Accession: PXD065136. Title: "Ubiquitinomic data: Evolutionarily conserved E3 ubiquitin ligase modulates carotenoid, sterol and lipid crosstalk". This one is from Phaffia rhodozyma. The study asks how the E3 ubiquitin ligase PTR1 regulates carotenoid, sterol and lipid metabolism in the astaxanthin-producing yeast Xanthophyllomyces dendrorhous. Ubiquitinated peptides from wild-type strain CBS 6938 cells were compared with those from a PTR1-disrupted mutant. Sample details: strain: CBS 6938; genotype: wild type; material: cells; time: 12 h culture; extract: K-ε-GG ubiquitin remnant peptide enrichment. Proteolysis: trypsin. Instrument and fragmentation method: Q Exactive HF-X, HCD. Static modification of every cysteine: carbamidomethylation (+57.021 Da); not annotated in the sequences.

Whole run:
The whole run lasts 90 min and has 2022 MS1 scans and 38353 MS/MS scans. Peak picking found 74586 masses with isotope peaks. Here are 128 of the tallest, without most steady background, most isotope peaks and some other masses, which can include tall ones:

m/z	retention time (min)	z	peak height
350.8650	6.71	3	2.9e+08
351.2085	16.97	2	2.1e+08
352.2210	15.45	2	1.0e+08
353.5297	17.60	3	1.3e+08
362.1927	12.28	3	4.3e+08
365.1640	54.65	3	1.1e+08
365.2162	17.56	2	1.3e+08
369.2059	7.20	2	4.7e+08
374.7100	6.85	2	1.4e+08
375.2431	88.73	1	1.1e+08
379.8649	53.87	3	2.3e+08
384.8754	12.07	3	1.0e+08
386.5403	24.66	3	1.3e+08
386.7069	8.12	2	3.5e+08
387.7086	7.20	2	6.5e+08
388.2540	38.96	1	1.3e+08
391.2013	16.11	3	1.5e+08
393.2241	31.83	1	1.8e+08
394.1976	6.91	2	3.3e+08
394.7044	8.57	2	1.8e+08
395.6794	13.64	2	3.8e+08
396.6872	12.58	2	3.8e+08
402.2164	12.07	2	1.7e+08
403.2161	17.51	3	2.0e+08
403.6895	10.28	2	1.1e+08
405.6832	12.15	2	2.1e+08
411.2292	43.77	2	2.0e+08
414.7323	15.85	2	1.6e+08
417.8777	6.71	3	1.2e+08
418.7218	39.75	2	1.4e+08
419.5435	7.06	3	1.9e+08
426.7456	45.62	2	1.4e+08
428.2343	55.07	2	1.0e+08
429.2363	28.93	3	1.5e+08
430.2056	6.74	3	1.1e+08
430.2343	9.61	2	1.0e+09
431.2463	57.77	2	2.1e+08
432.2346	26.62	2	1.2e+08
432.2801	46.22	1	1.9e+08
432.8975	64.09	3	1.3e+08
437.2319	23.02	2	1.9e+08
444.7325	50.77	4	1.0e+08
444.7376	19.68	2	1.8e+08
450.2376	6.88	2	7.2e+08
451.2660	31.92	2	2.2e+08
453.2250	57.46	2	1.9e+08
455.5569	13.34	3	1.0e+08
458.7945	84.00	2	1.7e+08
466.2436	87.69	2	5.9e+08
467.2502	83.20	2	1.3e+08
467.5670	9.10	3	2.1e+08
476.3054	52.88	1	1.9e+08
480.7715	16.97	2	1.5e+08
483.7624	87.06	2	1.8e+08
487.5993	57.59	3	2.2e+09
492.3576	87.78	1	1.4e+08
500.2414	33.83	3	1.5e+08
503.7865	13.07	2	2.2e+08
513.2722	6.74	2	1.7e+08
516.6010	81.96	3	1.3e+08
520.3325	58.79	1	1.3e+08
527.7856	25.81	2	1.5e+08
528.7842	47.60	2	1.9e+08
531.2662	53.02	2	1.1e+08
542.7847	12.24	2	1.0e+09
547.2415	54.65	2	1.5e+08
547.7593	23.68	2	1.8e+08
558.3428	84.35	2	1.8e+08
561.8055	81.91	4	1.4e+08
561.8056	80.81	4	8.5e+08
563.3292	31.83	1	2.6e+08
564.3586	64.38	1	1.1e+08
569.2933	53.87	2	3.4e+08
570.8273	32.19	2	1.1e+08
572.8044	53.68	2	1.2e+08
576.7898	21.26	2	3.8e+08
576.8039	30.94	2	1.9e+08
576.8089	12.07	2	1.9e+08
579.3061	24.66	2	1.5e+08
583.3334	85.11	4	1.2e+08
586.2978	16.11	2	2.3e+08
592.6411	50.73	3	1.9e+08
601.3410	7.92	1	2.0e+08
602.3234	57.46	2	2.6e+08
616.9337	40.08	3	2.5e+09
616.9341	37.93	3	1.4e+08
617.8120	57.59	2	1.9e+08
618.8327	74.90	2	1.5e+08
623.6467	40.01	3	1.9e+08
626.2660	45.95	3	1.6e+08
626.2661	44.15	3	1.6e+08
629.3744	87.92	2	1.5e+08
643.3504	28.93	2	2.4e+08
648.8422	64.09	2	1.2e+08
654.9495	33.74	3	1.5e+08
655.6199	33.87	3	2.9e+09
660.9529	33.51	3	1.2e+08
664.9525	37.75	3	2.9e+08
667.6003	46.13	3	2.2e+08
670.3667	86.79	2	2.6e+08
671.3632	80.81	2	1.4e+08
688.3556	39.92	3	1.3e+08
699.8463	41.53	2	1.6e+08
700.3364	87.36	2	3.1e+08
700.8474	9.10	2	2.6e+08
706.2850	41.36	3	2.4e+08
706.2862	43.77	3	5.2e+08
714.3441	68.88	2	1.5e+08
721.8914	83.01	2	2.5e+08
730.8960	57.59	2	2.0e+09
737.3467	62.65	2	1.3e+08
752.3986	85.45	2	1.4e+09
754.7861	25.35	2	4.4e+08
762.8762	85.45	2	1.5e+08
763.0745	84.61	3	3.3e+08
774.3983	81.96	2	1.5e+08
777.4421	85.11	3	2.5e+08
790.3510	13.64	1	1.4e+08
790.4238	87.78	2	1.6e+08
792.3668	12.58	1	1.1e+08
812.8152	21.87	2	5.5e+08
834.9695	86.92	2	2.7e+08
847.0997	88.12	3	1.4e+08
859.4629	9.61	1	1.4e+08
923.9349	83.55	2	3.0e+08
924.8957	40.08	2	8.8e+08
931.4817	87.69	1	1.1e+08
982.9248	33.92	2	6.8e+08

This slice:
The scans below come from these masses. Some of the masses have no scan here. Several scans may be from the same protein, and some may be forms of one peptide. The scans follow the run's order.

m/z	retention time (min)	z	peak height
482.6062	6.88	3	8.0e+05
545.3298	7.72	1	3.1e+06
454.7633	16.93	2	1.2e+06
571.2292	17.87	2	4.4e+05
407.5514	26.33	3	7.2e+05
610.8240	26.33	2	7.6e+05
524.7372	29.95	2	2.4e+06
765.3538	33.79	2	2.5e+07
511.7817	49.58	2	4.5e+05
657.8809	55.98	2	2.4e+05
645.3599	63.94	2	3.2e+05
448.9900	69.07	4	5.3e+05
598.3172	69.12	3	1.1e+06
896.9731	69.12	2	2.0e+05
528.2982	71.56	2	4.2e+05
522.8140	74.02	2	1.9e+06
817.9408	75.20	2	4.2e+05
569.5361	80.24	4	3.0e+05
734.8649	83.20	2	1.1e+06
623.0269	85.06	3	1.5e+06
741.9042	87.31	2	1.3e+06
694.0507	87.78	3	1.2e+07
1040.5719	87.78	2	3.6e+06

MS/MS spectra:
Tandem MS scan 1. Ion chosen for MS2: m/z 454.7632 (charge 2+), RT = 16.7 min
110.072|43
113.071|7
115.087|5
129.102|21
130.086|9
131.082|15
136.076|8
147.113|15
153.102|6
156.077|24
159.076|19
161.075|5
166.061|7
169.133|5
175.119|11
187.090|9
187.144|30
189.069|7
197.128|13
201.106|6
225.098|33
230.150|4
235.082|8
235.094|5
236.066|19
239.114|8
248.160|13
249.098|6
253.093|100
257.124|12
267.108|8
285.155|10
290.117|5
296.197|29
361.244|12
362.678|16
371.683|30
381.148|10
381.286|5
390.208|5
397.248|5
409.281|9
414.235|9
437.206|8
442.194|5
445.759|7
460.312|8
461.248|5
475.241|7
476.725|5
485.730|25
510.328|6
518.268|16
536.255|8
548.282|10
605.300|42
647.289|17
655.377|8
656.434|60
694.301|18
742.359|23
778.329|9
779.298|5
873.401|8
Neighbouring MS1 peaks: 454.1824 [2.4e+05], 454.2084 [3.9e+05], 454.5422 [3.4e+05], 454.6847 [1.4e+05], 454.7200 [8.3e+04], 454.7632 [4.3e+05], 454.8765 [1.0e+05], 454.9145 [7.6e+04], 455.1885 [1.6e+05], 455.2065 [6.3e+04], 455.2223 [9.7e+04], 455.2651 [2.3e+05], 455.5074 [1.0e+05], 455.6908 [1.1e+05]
Best hit: DHPVVITK - 99%
Marked peaks: b2+ (253.093); y6+ (656.434); imm(H) (110.072); a2+ (225.098); int. PVV (296.197); y1-H2O+ (129.102); y1+ (147.113); y2+ (248.160); y3+ (361.244); b5+ (548.282); y1-NH3+ (130.086); int. PVVI (409.281); y4+ (460.312); b2-H2O+ (235.082); precursor-H2O++ (445.759); int. PVVIT (510.328); y7++ (397.248); y2-H2O+ (230.150)

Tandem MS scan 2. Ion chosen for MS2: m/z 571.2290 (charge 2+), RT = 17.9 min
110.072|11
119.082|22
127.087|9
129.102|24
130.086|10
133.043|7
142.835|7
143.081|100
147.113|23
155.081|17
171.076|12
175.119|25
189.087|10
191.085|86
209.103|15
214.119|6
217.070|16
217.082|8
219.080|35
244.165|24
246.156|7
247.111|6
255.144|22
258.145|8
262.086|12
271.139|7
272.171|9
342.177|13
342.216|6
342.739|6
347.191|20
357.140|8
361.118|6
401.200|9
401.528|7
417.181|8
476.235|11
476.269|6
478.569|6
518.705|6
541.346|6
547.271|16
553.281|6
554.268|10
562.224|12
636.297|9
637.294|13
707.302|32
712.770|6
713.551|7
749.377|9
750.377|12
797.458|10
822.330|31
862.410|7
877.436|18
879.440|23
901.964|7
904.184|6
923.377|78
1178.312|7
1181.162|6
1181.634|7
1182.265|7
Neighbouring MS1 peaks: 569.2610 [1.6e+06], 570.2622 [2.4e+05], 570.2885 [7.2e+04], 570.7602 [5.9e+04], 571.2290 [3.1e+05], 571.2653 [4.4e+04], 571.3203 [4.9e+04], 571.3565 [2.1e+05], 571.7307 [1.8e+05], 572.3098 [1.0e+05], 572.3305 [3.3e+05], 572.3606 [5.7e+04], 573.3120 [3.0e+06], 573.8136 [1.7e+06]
Best hit: SMTDCAEAEK - 99%
Marked peaks: a2+ (191.085); y8+ (923.377); b2+ (219.080); y6+ (707.302); y7+ (822.330); y1-H2O+ (129.102); y1+ (147.113); y3+ (347.191); y5+ (547.271); precursor-H2O++ (562.224); y4+ (476.235); y1-NH3+ (130.086); y2-H2O+ (258.145); imm(C(cam)) (133.043); y9-H2O++ (518.705); int. CAE (361.118)

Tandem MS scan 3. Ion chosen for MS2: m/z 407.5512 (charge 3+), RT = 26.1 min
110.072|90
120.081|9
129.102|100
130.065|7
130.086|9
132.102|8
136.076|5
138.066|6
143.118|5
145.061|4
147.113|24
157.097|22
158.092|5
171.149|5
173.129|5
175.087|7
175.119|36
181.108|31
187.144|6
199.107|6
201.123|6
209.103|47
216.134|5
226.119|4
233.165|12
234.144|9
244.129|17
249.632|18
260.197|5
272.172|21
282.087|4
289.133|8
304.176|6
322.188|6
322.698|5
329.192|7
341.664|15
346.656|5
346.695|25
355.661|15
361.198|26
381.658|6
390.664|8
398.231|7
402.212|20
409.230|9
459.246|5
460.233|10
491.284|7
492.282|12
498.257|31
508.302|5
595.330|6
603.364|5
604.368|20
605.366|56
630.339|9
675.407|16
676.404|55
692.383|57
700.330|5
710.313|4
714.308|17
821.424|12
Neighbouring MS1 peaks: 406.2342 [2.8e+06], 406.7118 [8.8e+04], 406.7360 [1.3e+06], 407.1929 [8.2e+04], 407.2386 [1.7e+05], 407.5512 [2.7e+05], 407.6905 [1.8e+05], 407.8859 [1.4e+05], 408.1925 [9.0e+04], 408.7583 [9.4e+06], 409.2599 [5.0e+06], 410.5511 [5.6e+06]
Best hit: GVSGVEPSVHPR - 99%
Marked peaks: a2+ (129.102); imm(H) (110.072); y6+ (692.383); y1+ (175.119); y6++ (346.695); b2+ (157.097); y2+ (272.172); y7-H2O++ (402.212); b3+ (244.129); y7+ (821.424); y3+ (409.230); y5+ (595.330); a3+ (216.134); y1-NH3+ (158.092); y4+ (508.302); int. SG (145.061); b3-H2O+ (226.119)

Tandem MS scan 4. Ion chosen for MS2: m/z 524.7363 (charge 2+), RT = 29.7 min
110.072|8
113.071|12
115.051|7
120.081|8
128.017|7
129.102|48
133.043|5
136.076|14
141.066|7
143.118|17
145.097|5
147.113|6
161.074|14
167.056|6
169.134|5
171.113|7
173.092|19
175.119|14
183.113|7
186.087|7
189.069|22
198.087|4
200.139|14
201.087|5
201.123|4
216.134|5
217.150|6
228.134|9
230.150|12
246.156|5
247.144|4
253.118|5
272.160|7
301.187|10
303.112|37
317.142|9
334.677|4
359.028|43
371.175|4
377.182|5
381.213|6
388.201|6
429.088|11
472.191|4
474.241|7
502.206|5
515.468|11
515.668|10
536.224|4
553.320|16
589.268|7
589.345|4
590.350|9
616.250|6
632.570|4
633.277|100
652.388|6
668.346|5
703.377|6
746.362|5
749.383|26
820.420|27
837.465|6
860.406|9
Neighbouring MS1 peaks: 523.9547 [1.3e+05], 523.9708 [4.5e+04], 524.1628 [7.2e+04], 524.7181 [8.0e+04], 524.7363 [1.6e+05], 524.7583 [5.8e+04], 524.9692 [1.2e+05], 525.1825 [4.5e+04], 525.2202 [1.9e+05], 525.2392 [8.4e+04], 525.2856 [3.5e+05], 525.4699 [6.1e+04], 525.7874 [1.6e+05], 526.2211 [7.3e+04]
Best hit: GMNIPCNSR - 99%
Marked peaks: y5+ (633.277); b3+ (303.112); b2+ (189.069); y1+ (175.119); a2+ (161.074); y5++ (317.142); y7+ (860.406); y5-NH3+ (616.250); imm(C(cam)) (133.043); y6+ (746.362); y4+ (536.224); int. IPC (371.175)

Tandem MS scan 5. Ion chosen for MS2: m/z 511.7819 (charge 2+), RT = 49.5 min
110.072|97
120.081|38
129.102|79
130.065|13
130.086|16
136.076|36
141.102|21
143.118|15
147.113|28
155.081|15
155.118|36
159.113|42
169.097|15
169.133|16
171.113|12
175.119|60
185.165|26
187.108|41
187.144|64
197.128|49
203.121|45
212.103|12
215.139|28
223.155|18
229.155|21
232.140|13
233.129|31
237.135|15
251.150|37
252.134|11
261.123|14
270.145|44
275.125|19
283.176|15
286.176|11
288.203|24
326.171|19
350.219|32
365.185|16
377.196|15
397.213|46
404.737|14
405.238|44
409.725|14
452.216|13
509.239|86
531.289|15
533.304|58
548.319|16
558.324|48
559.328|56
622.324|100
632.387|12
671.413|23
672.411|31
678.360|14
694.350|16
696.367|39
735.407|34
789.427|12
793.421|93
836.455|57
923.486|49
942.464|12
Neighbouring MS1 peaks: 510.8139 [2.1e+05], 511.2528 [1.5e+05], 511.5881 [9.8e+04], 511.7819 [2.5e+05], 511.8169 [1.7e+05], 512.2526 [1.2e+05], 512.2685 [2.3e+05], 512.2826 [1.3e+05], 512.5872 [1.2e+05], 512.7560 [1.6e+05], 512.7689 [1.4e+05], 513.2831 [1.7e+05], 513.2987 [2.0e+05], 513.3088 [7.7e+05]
Best hit: VSTLLGSSMK - 99%
Marked peaks: y6+ (622.324); y5+ (509.239); y1-H2O+ (129.102); y8+ (836.455); y9+ (923.486); b3-H2O+ (270.145); a2+ (159.113); b2+ (187.108); y7+ (735.407); y1+ (147.113); y1-NH3+ (130.086); y3+ (365.185); b2-H2O+ (169.097); y2-NH3+ (261.123); y8-H2O++ (409.725); y4+ (452.216)

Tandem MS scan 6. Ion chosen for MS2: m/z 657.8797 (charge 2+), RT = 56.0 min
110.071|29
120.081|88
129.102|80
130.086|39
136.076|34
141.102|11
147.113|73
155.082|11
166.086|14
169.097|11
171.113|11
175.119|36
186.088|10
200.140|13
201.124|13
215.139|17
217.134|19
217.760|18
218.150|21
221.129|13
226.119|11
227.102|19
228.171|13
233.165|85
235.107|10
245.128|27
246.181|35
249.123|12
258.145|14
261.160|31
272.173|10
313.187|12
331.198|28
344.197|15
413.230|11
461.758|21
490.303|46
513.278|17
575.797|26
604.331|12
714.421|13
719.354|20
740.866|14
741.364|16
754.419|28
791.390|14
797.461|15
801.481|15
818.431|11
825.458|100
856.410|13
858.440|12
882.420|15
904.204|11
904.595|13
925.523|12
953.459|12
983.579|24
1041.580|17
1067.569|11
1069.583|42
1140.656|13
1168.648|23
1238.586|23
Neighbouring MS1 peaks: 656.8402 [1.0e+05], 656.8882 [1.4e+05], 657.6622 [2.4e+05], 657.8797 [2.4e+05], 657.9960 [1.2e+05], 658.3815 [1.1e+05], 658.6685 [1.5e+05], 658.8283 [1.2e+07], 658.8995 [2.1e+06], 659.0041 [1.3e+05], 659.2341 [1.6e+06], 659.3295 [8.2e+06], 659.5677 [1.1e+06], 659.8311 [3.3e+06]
Best hit: LRQDAGIAPFVK - 99%
Marked peaks: b8+ (825.458); imm(F) (120.081); y1-H2O+ (129.102); y1+ (147.113); y4+ (490.303); b10+ (1069.583); y1-NH3+ (130.086); y2+ (246.181); b7+ (754.419); b11+ (1168.648); b9++ (461.758); b4+ (513.278); a10+ (1041.580); a8+ (797.461); int. PFV (344.197); a11+ (1140.656); y2-H2O+ (228.171); y7-NH3+ (714.421); int. AGIA (313.187); b8++ (413.230)

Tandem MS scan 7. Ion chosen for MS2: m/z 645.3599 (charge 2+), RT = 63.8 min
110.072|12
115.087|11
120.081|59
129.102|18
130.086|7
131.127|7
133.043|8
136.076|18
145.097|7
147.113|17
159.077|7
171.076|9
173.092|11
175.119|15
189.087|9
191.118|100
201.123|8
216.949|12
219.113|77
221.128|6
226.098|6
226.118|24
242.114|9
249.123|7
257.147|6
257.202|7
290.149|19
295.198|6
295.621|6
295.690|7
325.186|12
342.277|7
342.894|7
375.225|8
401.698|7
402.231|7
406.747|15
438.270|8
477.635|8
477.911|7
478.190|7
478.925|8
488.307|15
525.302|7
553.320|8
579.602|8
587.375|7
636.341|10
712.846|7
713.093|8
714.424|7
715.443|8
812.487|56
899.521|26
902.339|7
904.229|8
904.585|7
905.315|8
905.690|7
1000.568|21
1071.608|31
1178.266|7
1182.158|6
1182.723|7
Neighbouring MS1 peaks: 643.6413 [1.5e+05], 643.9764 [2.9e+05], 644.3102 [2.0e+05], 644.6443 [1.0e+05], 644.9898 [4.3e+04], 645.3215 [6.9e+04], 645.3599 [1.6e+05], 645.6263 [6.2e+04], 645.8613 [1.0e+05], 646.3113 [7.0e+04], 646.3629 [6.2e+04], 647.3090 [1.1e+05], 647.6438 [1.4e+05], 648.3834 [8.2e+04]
Best hit: AFATSPQVLVEK - 99%
Marked peaks: a2+ (191.118); b2+ (219.113); imm(F) (120.081); y7+ (812.487); y10+ (1071.608); y8+ (899.521); int. PQ (226.118); y9+ (1000.568); b3+ (290.149); y1-H2O+ (129.102); y1+ (147.113); y7++ (406.747); y4+ (488.307); int. PQV (325.186); int. AT (173.092); int. TS (189.087); int. TS-H2O (171.076); y3+ (375.225); int. PQVL (438.270); y1-NH3+ (130.086); int. AT-CO (145.097); y5+ (587.375)

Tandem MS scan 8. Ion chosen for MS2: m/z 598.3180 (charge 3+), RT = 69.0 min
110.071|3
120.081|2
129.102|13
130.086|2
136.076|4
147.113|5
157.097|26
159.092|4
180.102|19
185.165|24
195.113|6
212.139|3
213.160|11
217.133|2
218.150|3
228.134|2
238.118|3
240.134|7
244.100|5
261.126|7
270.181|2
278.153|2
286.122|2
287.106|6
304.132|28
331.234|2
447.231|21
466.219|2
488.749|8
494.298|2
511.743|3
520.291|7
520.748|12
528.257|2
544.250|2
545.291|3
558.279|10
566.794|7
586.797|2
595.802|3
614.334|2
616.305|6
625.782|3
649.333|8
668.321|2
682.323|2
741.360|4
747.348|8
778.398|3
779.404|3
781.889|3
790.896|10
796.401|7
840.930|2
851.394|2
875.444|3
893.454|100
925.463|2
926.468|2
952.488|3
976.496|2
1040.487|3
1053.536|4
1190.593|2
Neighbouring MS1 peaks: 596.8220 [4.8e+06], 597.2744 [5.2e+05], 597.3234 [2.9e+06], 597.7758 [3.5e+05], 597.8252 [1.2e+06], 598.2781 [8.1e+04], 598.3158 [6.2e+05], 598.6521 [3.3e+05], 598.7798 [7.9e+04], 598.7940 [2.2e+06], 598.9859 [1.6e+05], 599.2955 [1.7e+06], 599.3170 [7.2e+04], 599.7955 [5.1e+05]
Best hit: LVVGAYHTSFSHYLAK - 99%
Marked peaks: a2+ (185.165); y1-H2O+ (129.102); b2+ (213.160); y14++ (790.896); y1+ (147.113); y13++ (741.360); imm(Y) (136.076); y9+ (1053.536); imm(H) (110.071); y10++ (595.802); y14-H2O++ (781.889); y8+ (952.488); y2+ (218.150); imm(F) (120.081); y5-NH3+ (614.334); y1-NH3+ (130.086); y3+ (331.234); y10+ (1190.593); y10-H2O++ (586.797); y11-H2O++ (668.321); y4+ (494.298); int. VGA (228.134)

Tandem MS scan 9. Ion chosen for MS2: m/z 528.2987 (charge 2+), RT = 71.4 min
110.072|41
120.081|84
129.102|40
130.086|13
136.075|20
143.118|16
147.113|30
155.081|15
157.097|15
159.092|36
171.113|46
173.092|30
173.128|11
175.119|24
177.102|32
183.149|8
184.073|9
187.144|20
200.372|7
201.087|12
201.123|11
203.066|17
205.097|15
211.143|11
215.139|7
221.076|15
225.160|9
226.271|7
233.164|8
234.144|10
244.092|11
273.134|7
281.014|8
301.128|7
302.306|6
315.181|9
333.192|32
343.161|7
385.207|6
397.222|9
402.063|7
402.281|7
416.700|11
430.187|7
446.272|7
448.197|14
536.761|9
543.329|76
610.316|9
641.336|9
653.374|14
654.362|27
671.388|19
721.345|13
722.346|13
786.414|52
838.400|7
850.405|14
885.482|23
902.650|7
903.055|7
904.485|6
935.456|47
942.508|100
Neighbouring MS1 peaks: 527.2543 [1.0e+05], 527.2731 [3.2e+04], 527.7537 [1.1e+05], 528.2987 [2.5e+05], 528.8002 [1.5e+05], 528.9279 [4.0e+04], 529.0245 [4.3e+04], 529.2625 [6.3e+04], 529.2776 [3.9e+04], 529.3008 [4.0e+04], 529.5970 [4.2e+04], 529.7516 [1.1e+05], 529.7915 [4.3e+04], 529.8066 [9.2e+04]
Best hit: IGVDQPLWK - 99%
Marked peaks: y8+ (942.508); y4+ (543.329); y6+ (786.414); b2+ (171.113); y1-H2O+ (129.102); imm(W) (159.092); y2+ (333.192); y1+ (147.113); y5-NH3+ (654.362); y7+ (885.482); y5+ (671.388); a2+ (143.118); int. GV (157.097); y1-NH3+ (130.086); int. PL (211.143); int. DQ (244.092); int. PLW (397.222); b6+ (610.316); y2-H2O+ (315.181); int. PL-CO (183.149); y3+ (446.272); int. VDQ (343.161); b4+ (385.207)

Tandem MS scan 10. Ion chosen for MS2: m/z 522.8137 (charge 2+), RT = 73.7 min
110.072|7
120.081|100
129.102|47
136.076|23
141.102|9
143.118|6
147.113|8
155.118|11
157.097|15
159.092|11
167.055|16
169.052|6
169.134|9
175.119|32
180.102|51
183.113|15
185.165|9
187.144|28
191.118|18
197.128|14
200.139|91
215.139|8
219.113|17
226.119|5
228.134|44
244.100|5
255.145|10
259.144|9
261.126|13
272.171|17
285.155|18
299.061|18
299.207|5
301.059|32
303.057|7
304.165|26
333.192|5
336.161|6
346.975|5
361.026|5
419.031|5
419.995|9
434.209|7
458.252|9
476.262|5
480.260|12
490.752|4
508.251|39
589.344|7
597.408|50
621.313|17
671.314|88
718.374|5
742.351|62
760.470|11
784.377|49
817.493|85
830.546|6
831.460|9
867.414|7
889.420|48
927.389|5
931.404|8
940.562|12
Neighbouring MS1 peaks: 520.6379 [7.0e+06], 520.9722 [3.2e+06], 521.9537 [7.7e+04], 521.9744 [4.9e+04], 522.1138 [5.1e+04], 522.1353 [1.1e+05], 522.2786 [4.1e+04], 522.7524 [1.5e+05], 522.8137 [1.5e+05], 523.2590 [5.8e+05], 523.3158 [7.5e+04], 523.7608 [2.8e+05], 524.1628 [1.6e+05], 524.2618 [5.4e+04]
Best hit: NIGYPVIIR - 95%
Marked peaks: a2+ (200.139); y7+ (817.493); y5+ (597.408); b2+ (228.134); y1+ (175.119); imm(Y) (136.076); b3+ (285.155); y6+ (760.470); y5++ (299.207)

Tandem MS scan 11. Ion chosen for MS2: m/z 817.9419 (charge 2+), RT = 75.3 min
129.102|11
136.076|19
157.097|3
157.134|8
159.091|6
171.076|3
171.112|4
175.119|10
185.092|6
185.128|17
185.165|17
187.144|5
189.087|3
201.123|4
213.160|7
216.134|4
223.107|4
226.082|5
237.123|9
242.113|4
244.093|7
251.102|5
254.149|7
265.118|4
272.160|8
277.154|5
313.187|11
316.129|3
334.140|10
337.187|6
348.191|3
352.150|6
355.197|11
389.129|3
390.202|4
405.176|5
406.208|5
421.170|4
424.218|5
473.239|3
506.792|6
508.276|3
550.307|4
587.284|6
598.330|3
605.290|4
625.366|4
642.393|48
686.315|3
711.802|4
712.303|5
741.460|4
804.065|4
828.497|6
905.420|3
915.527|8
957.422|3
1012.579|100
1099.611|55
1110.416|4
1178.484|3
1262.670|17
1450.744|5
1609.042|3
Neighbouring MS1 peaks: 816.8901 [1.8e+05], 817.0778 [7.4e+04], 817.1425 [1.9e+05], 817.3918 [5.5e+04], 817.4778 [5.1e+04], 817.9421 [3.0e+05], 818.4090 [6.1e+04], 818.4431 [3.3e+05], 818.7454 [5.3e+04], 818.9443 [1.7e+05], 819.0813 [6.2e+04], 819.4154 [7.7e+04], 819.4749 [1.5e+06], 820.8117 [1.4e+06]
Best hit: LASTYSPSSVPSGLIR - 99%
Marked peaks: y10+ (1012.579); y11+ (1099.611); y6+ (642.393); imm(Y) (136.076); b2+ (185.128); y12+ (1262.670); b4-H2O+ (355.197); y1+ (175.119); int. STY-H2O (334.140); int. TY-CO (237.123); a2+ (157.134); y9+ (915.527); b3+ (272.160); b3-H2O+ (254.149); y10++ (506.792); y8+ (828.497); int. STY (352.150); int. SP (185.092); int. YS (251.102); y14+ (1450.744); y7+ (741.460); int. PSG (242.113); b6-H2O+ (605.290); int. TY (265.118); int. GL (171.112); y11++ (550.307); int. YS-CO (223.107); y6-NH3+ (625.366); int. SP-CO (157.097); int. ST (189.087); int. ST-H2O (171.076)

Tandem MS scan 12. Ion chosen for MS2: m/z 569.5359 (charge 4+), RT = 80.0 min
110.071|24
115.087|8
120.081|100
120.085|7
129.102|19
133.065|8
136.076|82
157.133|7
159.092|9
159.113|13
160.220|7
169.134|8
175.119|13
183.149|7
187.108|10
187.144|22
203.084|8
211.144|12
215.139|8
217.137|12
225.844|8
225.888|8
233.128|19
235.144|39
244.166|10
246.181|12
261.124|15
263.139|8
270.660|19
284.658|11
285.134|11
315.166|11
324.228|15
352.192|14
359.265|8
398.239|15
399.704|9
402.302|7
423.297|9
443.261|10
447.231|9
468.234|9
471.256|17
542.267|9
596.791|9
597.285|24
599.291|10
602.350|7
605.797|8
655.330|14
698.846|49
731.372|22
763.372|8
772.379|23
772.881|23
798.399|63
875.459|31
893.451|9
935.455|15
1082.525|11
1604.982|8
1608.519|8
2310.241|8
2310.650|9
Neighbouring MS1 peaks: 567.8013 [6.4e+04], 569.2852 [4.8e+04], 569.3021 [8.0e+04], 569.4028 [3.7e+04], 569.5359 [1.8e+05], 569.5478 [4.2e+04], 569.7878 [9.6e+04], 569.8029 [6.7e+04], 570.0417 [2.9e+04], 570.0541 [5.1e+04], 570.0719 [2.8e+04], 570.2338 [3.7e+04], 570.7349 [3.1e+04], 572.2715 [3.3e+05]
Best hit: GKDGLPYFSVQFHPESSPGPK as its M+1 isotope - 99%
Marked peaks: imm(F) (120.081); imm(Y) (136.076); y8+ (798.399); y13++ (698.846); imm(H) (110.071); b16+++ (597.285); y14++ isotope (772.881); y14++ (772.379); b7+ (731.372); int. PY-CO (233.128); y1-H2O+ (129.102); b5+ (471.256); y4+ (398.239); y9+ (935.455); int. PY (261.124); y12++ (655.330); int. SV-CO (159.113); int. LP (211.144); y10+ (1082.525); int. SVQ (315.166); int. FH (285.134); b6++ (284.658); a5+ (443.261); int. SV (187.108); y2+ (244.166); y11-H2O++ (596.791); y9++ (468.234); y8++ (399.704); y11++ (605.797); y14-H2O++ (763.372); int. LP-CO (183.149)

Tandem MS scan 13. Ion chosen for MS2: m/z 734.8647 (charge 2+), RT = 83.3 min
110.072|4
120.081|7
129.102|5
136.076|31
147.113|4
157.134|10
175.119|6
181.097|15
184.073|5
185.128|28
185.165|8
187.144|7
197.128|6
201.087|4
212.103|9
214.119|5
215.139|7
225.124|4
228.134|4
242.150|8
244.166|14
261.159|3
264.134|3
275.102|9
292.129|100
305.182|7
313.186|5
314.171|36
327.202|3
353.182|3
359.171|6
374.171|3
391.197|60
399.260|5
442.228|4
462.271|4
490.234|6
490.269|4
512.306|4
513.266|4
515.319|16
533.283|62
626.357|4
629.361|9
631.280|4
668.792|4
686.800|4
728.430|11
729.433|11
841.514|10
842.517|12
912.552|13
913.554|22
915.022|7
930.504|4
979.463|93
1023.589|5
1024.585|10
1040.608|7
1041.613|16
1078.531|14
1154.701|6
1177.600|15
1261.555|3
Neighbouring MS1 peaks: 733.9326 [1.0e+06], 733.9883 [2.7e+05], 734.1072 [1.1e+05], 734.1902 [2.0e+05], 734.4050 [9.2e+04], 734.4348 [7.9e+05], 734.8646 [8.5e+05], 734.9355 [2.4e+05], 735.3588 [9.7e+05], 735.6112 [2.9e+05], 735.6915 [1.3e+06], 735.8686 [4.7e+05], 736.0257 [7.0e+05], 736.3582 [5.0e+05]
Best hit: YQVVPFSDPNFR - 90%
Marked peaks: b2+ (292.129); y8+ (979.463); y4+ (533.283); b3+ (391.197); imm(Y) (136.076); y10+ (1177.600); y9+ (1078.531); int. PN (212.103); b2-NH3+ (275.102); imm(F) (120.081); y6-H2O++ (359.171); y8++ (490.234); y1+ (175.119); int. VP (197.128); a4+ (462.271); int. QV (228.134); b4+ (490.269); y5-NH3+ (631.280); int. QVV (327.202); a2+ (264.134); b3-NH3+ (374.171)
Likely co-fragmented peptide: LAEIQAIVNPISAK, 2+, precursor 733.93. Ions: y1+ (147.113); b2+ (185.128); y3+ (305.182); b3+ (314.171); y5+ (515.319); y6+ (629.361); y7+ (728.430); y8+ (841.514); y9+ (912.552); y10+ (1040.608)

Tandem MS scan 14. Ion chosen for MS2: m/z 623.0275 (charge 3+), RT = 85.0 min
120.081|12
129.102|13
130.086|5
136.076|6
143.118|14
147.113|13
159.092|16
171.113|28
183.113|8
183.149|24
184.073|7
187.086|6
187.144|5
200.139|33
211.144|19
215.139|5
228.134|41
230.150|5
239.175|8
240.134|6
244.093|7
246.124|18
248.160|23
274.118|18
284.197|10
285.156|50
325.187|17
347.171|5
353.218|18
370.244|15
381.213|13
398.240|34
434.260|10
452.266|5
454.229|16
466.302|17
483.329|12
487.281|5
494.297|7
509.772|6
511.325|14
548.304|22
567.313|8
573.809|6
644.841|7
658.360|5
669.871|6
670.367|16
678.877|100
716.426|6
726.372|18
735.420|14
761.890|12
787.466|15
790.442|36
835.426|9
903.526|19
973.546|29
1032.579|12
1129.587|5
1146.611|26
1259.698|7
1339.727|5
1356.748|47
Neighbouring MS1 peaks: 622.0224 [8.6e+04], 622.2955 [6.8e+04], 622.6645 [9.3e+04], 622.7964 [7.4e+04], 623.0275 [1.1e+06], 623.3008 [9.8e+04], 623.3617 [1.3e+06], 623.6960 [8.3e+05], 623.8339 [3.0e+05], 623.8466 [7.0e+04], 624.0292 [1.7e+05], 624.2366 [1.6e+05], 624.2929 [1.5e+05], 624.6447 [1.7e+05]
Best hit: LGLNIPLNEIK[GG]NSVTK - 99%
Marked peaks: y11++ (678.877); int. GLN (285.156); y11+ (1356.748); int. LN (228.134); y6+ (790.442); b4+ (398.240); int. LN-CO (200.139); b2+ (171.113); y9+ (1146.611); int. IP-CO (183.149); y2+ (248.160); y5+ (548.304); y7+ (903.526); int. IP (211.144); int. NIP (325.187); y11-NH3++ (670.367); int. PLNE (454.229); a4+ (370.244); b5+ (511.325); y12++ (735.420); a2+ (143.118); y1+ (147.113); b4-NH3+ (381.213); y1-H2O+ (129.102); a5+ (483.329); b3+ (284.197); y4+ (434.260); int. PLNEI (567.313); y10+ (1259.698); b5-NH3+ (494.297); int. NE (244.093); y11-H2O++ (669.871); y9++ (573.809); y1-NH3+ (130.086); y11-NH3+ (1339.727); y9-NH3+ (1129.587); y7++ (452.266); y2-H2O+ (230.150)

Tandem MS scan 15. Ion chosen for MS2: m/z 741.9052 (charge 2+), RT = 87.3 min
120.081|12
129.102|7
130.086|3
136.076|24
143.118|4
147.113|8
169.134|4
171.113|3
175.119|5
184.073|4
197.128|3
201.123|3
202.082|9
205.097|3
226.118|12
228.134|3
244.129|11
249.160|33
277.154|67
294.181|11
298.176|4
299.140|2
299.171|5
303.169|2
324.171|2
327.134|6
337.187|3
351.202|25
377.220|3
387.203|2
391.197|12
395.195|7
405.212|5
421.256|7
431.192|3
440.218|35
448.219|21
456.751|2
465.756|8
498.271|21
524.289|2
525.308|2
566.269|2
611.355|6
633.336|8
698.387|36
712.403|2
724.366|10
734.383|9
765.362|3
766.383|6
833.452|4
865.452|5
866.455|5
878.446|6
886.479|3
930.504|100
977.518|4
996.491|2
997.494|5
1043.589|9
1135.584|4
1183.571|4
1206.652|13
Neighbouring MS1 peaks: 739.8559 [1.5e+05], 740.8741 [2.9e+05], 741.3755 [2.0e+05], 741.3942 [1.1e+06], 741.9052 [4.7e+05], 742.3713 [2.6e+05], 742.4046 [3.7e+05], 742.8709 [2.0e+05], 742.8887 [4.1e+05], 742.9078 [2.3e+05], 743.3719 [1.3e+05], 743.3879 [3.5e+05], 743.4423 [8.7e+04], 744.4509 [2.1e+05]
Best hit: IYYLPVTPDFVR - 99%
Marked peaks: y8+ (930.504); b2+ (277.154); b3+ (440.218); a2+ (249.160); imm(Y) (136.076); y10+ (1206.652); imm(F) (120.081); y6+ (734.383); y9+ (1043.589); y5+ (633.336); y8++ (465.756); y3+ (421.256); int. YY (327.134); y1+ (175.119); y7+ (833.452); int. PVT (298.176); int. PV-CO (169.134); int. VT (201.123); int. PV (197.128); int. YY-CO (299.140); y8-H2O++ (456.751)

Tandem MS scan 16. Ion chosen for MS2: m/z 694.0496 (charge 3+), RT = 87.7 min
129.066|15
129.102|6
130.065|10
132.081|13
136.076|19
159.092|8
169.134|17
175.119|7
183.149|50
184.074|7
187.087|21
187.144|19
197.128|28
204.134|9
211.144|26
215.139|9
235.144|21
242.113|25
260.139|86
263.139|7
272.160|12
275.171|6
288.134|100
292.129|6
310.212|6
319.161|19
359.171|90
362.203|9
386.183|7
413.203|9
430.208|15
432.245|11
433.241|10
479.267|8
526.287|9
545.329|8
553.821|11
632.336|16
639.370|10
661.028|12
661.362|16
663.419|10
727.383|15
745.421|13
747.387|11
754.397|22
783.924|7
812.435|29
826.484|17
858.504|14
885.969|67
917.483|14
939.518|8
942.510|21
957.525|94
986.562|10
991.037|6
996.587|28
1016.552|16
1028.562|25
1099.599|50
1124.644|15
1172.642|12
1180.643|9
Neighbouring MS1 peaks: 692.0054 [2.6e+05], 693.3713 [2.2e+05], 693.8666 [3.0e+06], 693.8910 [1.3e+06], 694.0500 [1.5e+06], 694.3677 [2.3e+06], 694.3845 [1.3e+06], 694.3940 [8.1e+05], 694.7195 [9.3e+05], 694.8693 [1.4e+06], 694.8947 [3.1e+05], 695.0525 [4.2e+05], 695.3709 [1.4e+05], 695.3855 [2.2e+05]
Best hit: VPIFGICLGHQLLAQASGAK - 99%
Marked peaks: b9+ (957.525); y17++ (885.969); y16++ (812.435); b2+ (197.128); y18++ (942.510); a2+ (169.134); y19+++ isotope (661.362); y7+ (632.336); y14++ (727.383); y9+ (858.504); y8+ (745.421); y19+++ (661.028); y10+ (986.562); y5+ (433.241); y12+ (1180.643); y4+ (362.203); b9-H2O+ (939.518); y15++ (783.924); y19++ (991.037); y3+ (275.171); b3+ (310.212); y1-H2O+ (129.102)
Likely co-fragmented peptide: TLGVVSQLIWDR, 2+, precursor 693.89. Ions: y1+ (175.119); b2+ (215.139); b3+ (272.160); y7+ (917.483); y8+ (1016.552); y10+ (1172.642)

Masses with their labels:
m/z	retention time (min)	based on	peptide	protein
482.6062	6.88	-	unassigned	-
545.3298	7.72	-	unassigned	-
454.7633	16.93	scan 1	DHPVVITK	Ammonium-dependent carbamoyl phosphate synthetase (A0A0F7SR08)
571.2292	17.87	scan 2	SMTDCAEAEK	Ammonium-dependent carbamoyl phosphate synthetase (A0A0F7SR08)
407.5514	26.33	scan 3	GVSGVEPSVHPR	Ammonium-dependent carbamoyl phosphate synthetase (A0A0F7SR08)
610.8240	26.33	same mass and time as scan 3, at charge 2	GVSGVEPSVHPR	Ammonium-dependent carbamoyl phosphate synthetase (A0A0F7SR08)
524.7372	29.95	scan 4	GMNIPCNSR	Ammonium-dependent carbamoyl phosphate synthetase (A0A0F7SR08)
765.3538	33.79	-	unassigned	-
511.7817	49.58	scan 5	VSTLLGSSMK	Ammonium-dependent carbamoyl phosphate synthetase (A0A0F7SR08)
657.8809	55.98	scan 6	LRQDAGIAPFVK	Ammonium-dependent carbamoyl phosphate synthetase (A0A0F7SR08)
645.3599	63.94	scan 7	AFATSPQVLVEK	Ammonium-dependent carbamoyl phosphate synthetase (A0A0F7SR08)
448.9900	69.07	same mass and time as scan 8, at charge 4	LVVGAYHTSFSHYLAK	Ammonium-dependent carbamoyl phosphate synthetase (A0A0F7SR08)
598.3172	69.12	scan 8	LVVGAYHTSFSHYLAK	Ammonium-dependent carbamoyl phosphate synthetase (A0A0F7SR08)
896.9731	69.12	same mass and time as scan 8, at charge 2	LVVGAYHTSFSHYLAK	Ammonium-dependent carbamoyl phosphate synthetase (A0A0F7SR08)
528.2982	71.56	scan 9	IGVDQPLWK	Ammonium-dependent carbamoyl phosphate synthetase (A0A0F7SR08)
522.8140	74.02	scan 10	NIGYPVIIR	Ammonium-dependent carbamoyl phosphate synthetase (A0A0F7SR08)
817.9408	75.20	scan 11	LASTYSPSSVPSGLIR	Ammonium-dependent carbamoyl phosphate synthetase (A0A0F7SR08)
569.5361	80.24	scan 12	GKDGLPYFSVQFHPESSPGPK as its M+1 isotope	Ammonium-dependent carbamoyl phosphate synthetase (A0A0F7SR08)
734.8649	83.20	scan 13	YQVVPFSDPNFR	Ammonium-dependent carbamoyl phosphate synthetase (A0A0F7SR08)
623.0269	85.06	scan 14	LGLNIPLNEIK[GG]NSVTK	Ammonium-dependent carbamoyl phosphate synthetase (A0A0F7SR08)
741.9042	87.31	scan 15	IYYLPVTPDFVR	Ammonium-dependent carbamoyl phosphate synthetase (A0A0F7SR08)
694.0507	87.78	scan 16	VPIFGICLGHQLLAQASGAK	Ammonium-dependent carbamoyl phosphate synthetase (A0A0F7SR08)
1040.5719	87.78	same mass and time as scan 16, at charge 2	VPIFGICLGHQLLAQASGAK	Ammonium-dependent carbamoyl phosphate synthetase (A0A0F7SR08)

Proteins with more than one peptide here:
- Scans 1, 2, 3, 4, 5, 6, 7, 8, 9, 10, 11, 12, 13, 14, 15 and 16: 16 peptides of Ammonium-dependent carbamoyl phosphate synthetase (A0A0F7SR08, Phaffia rhodozyma). These scans cover residues 190-205, 296-307, 325-336, 413-432, 442-450, 493-513, 525-534, 614-625, 709-717, 743-754, 871-886, 914-923, 1013-1028, 1054-1065, 1222-1230 and 1284-1291 of its 2335 residues.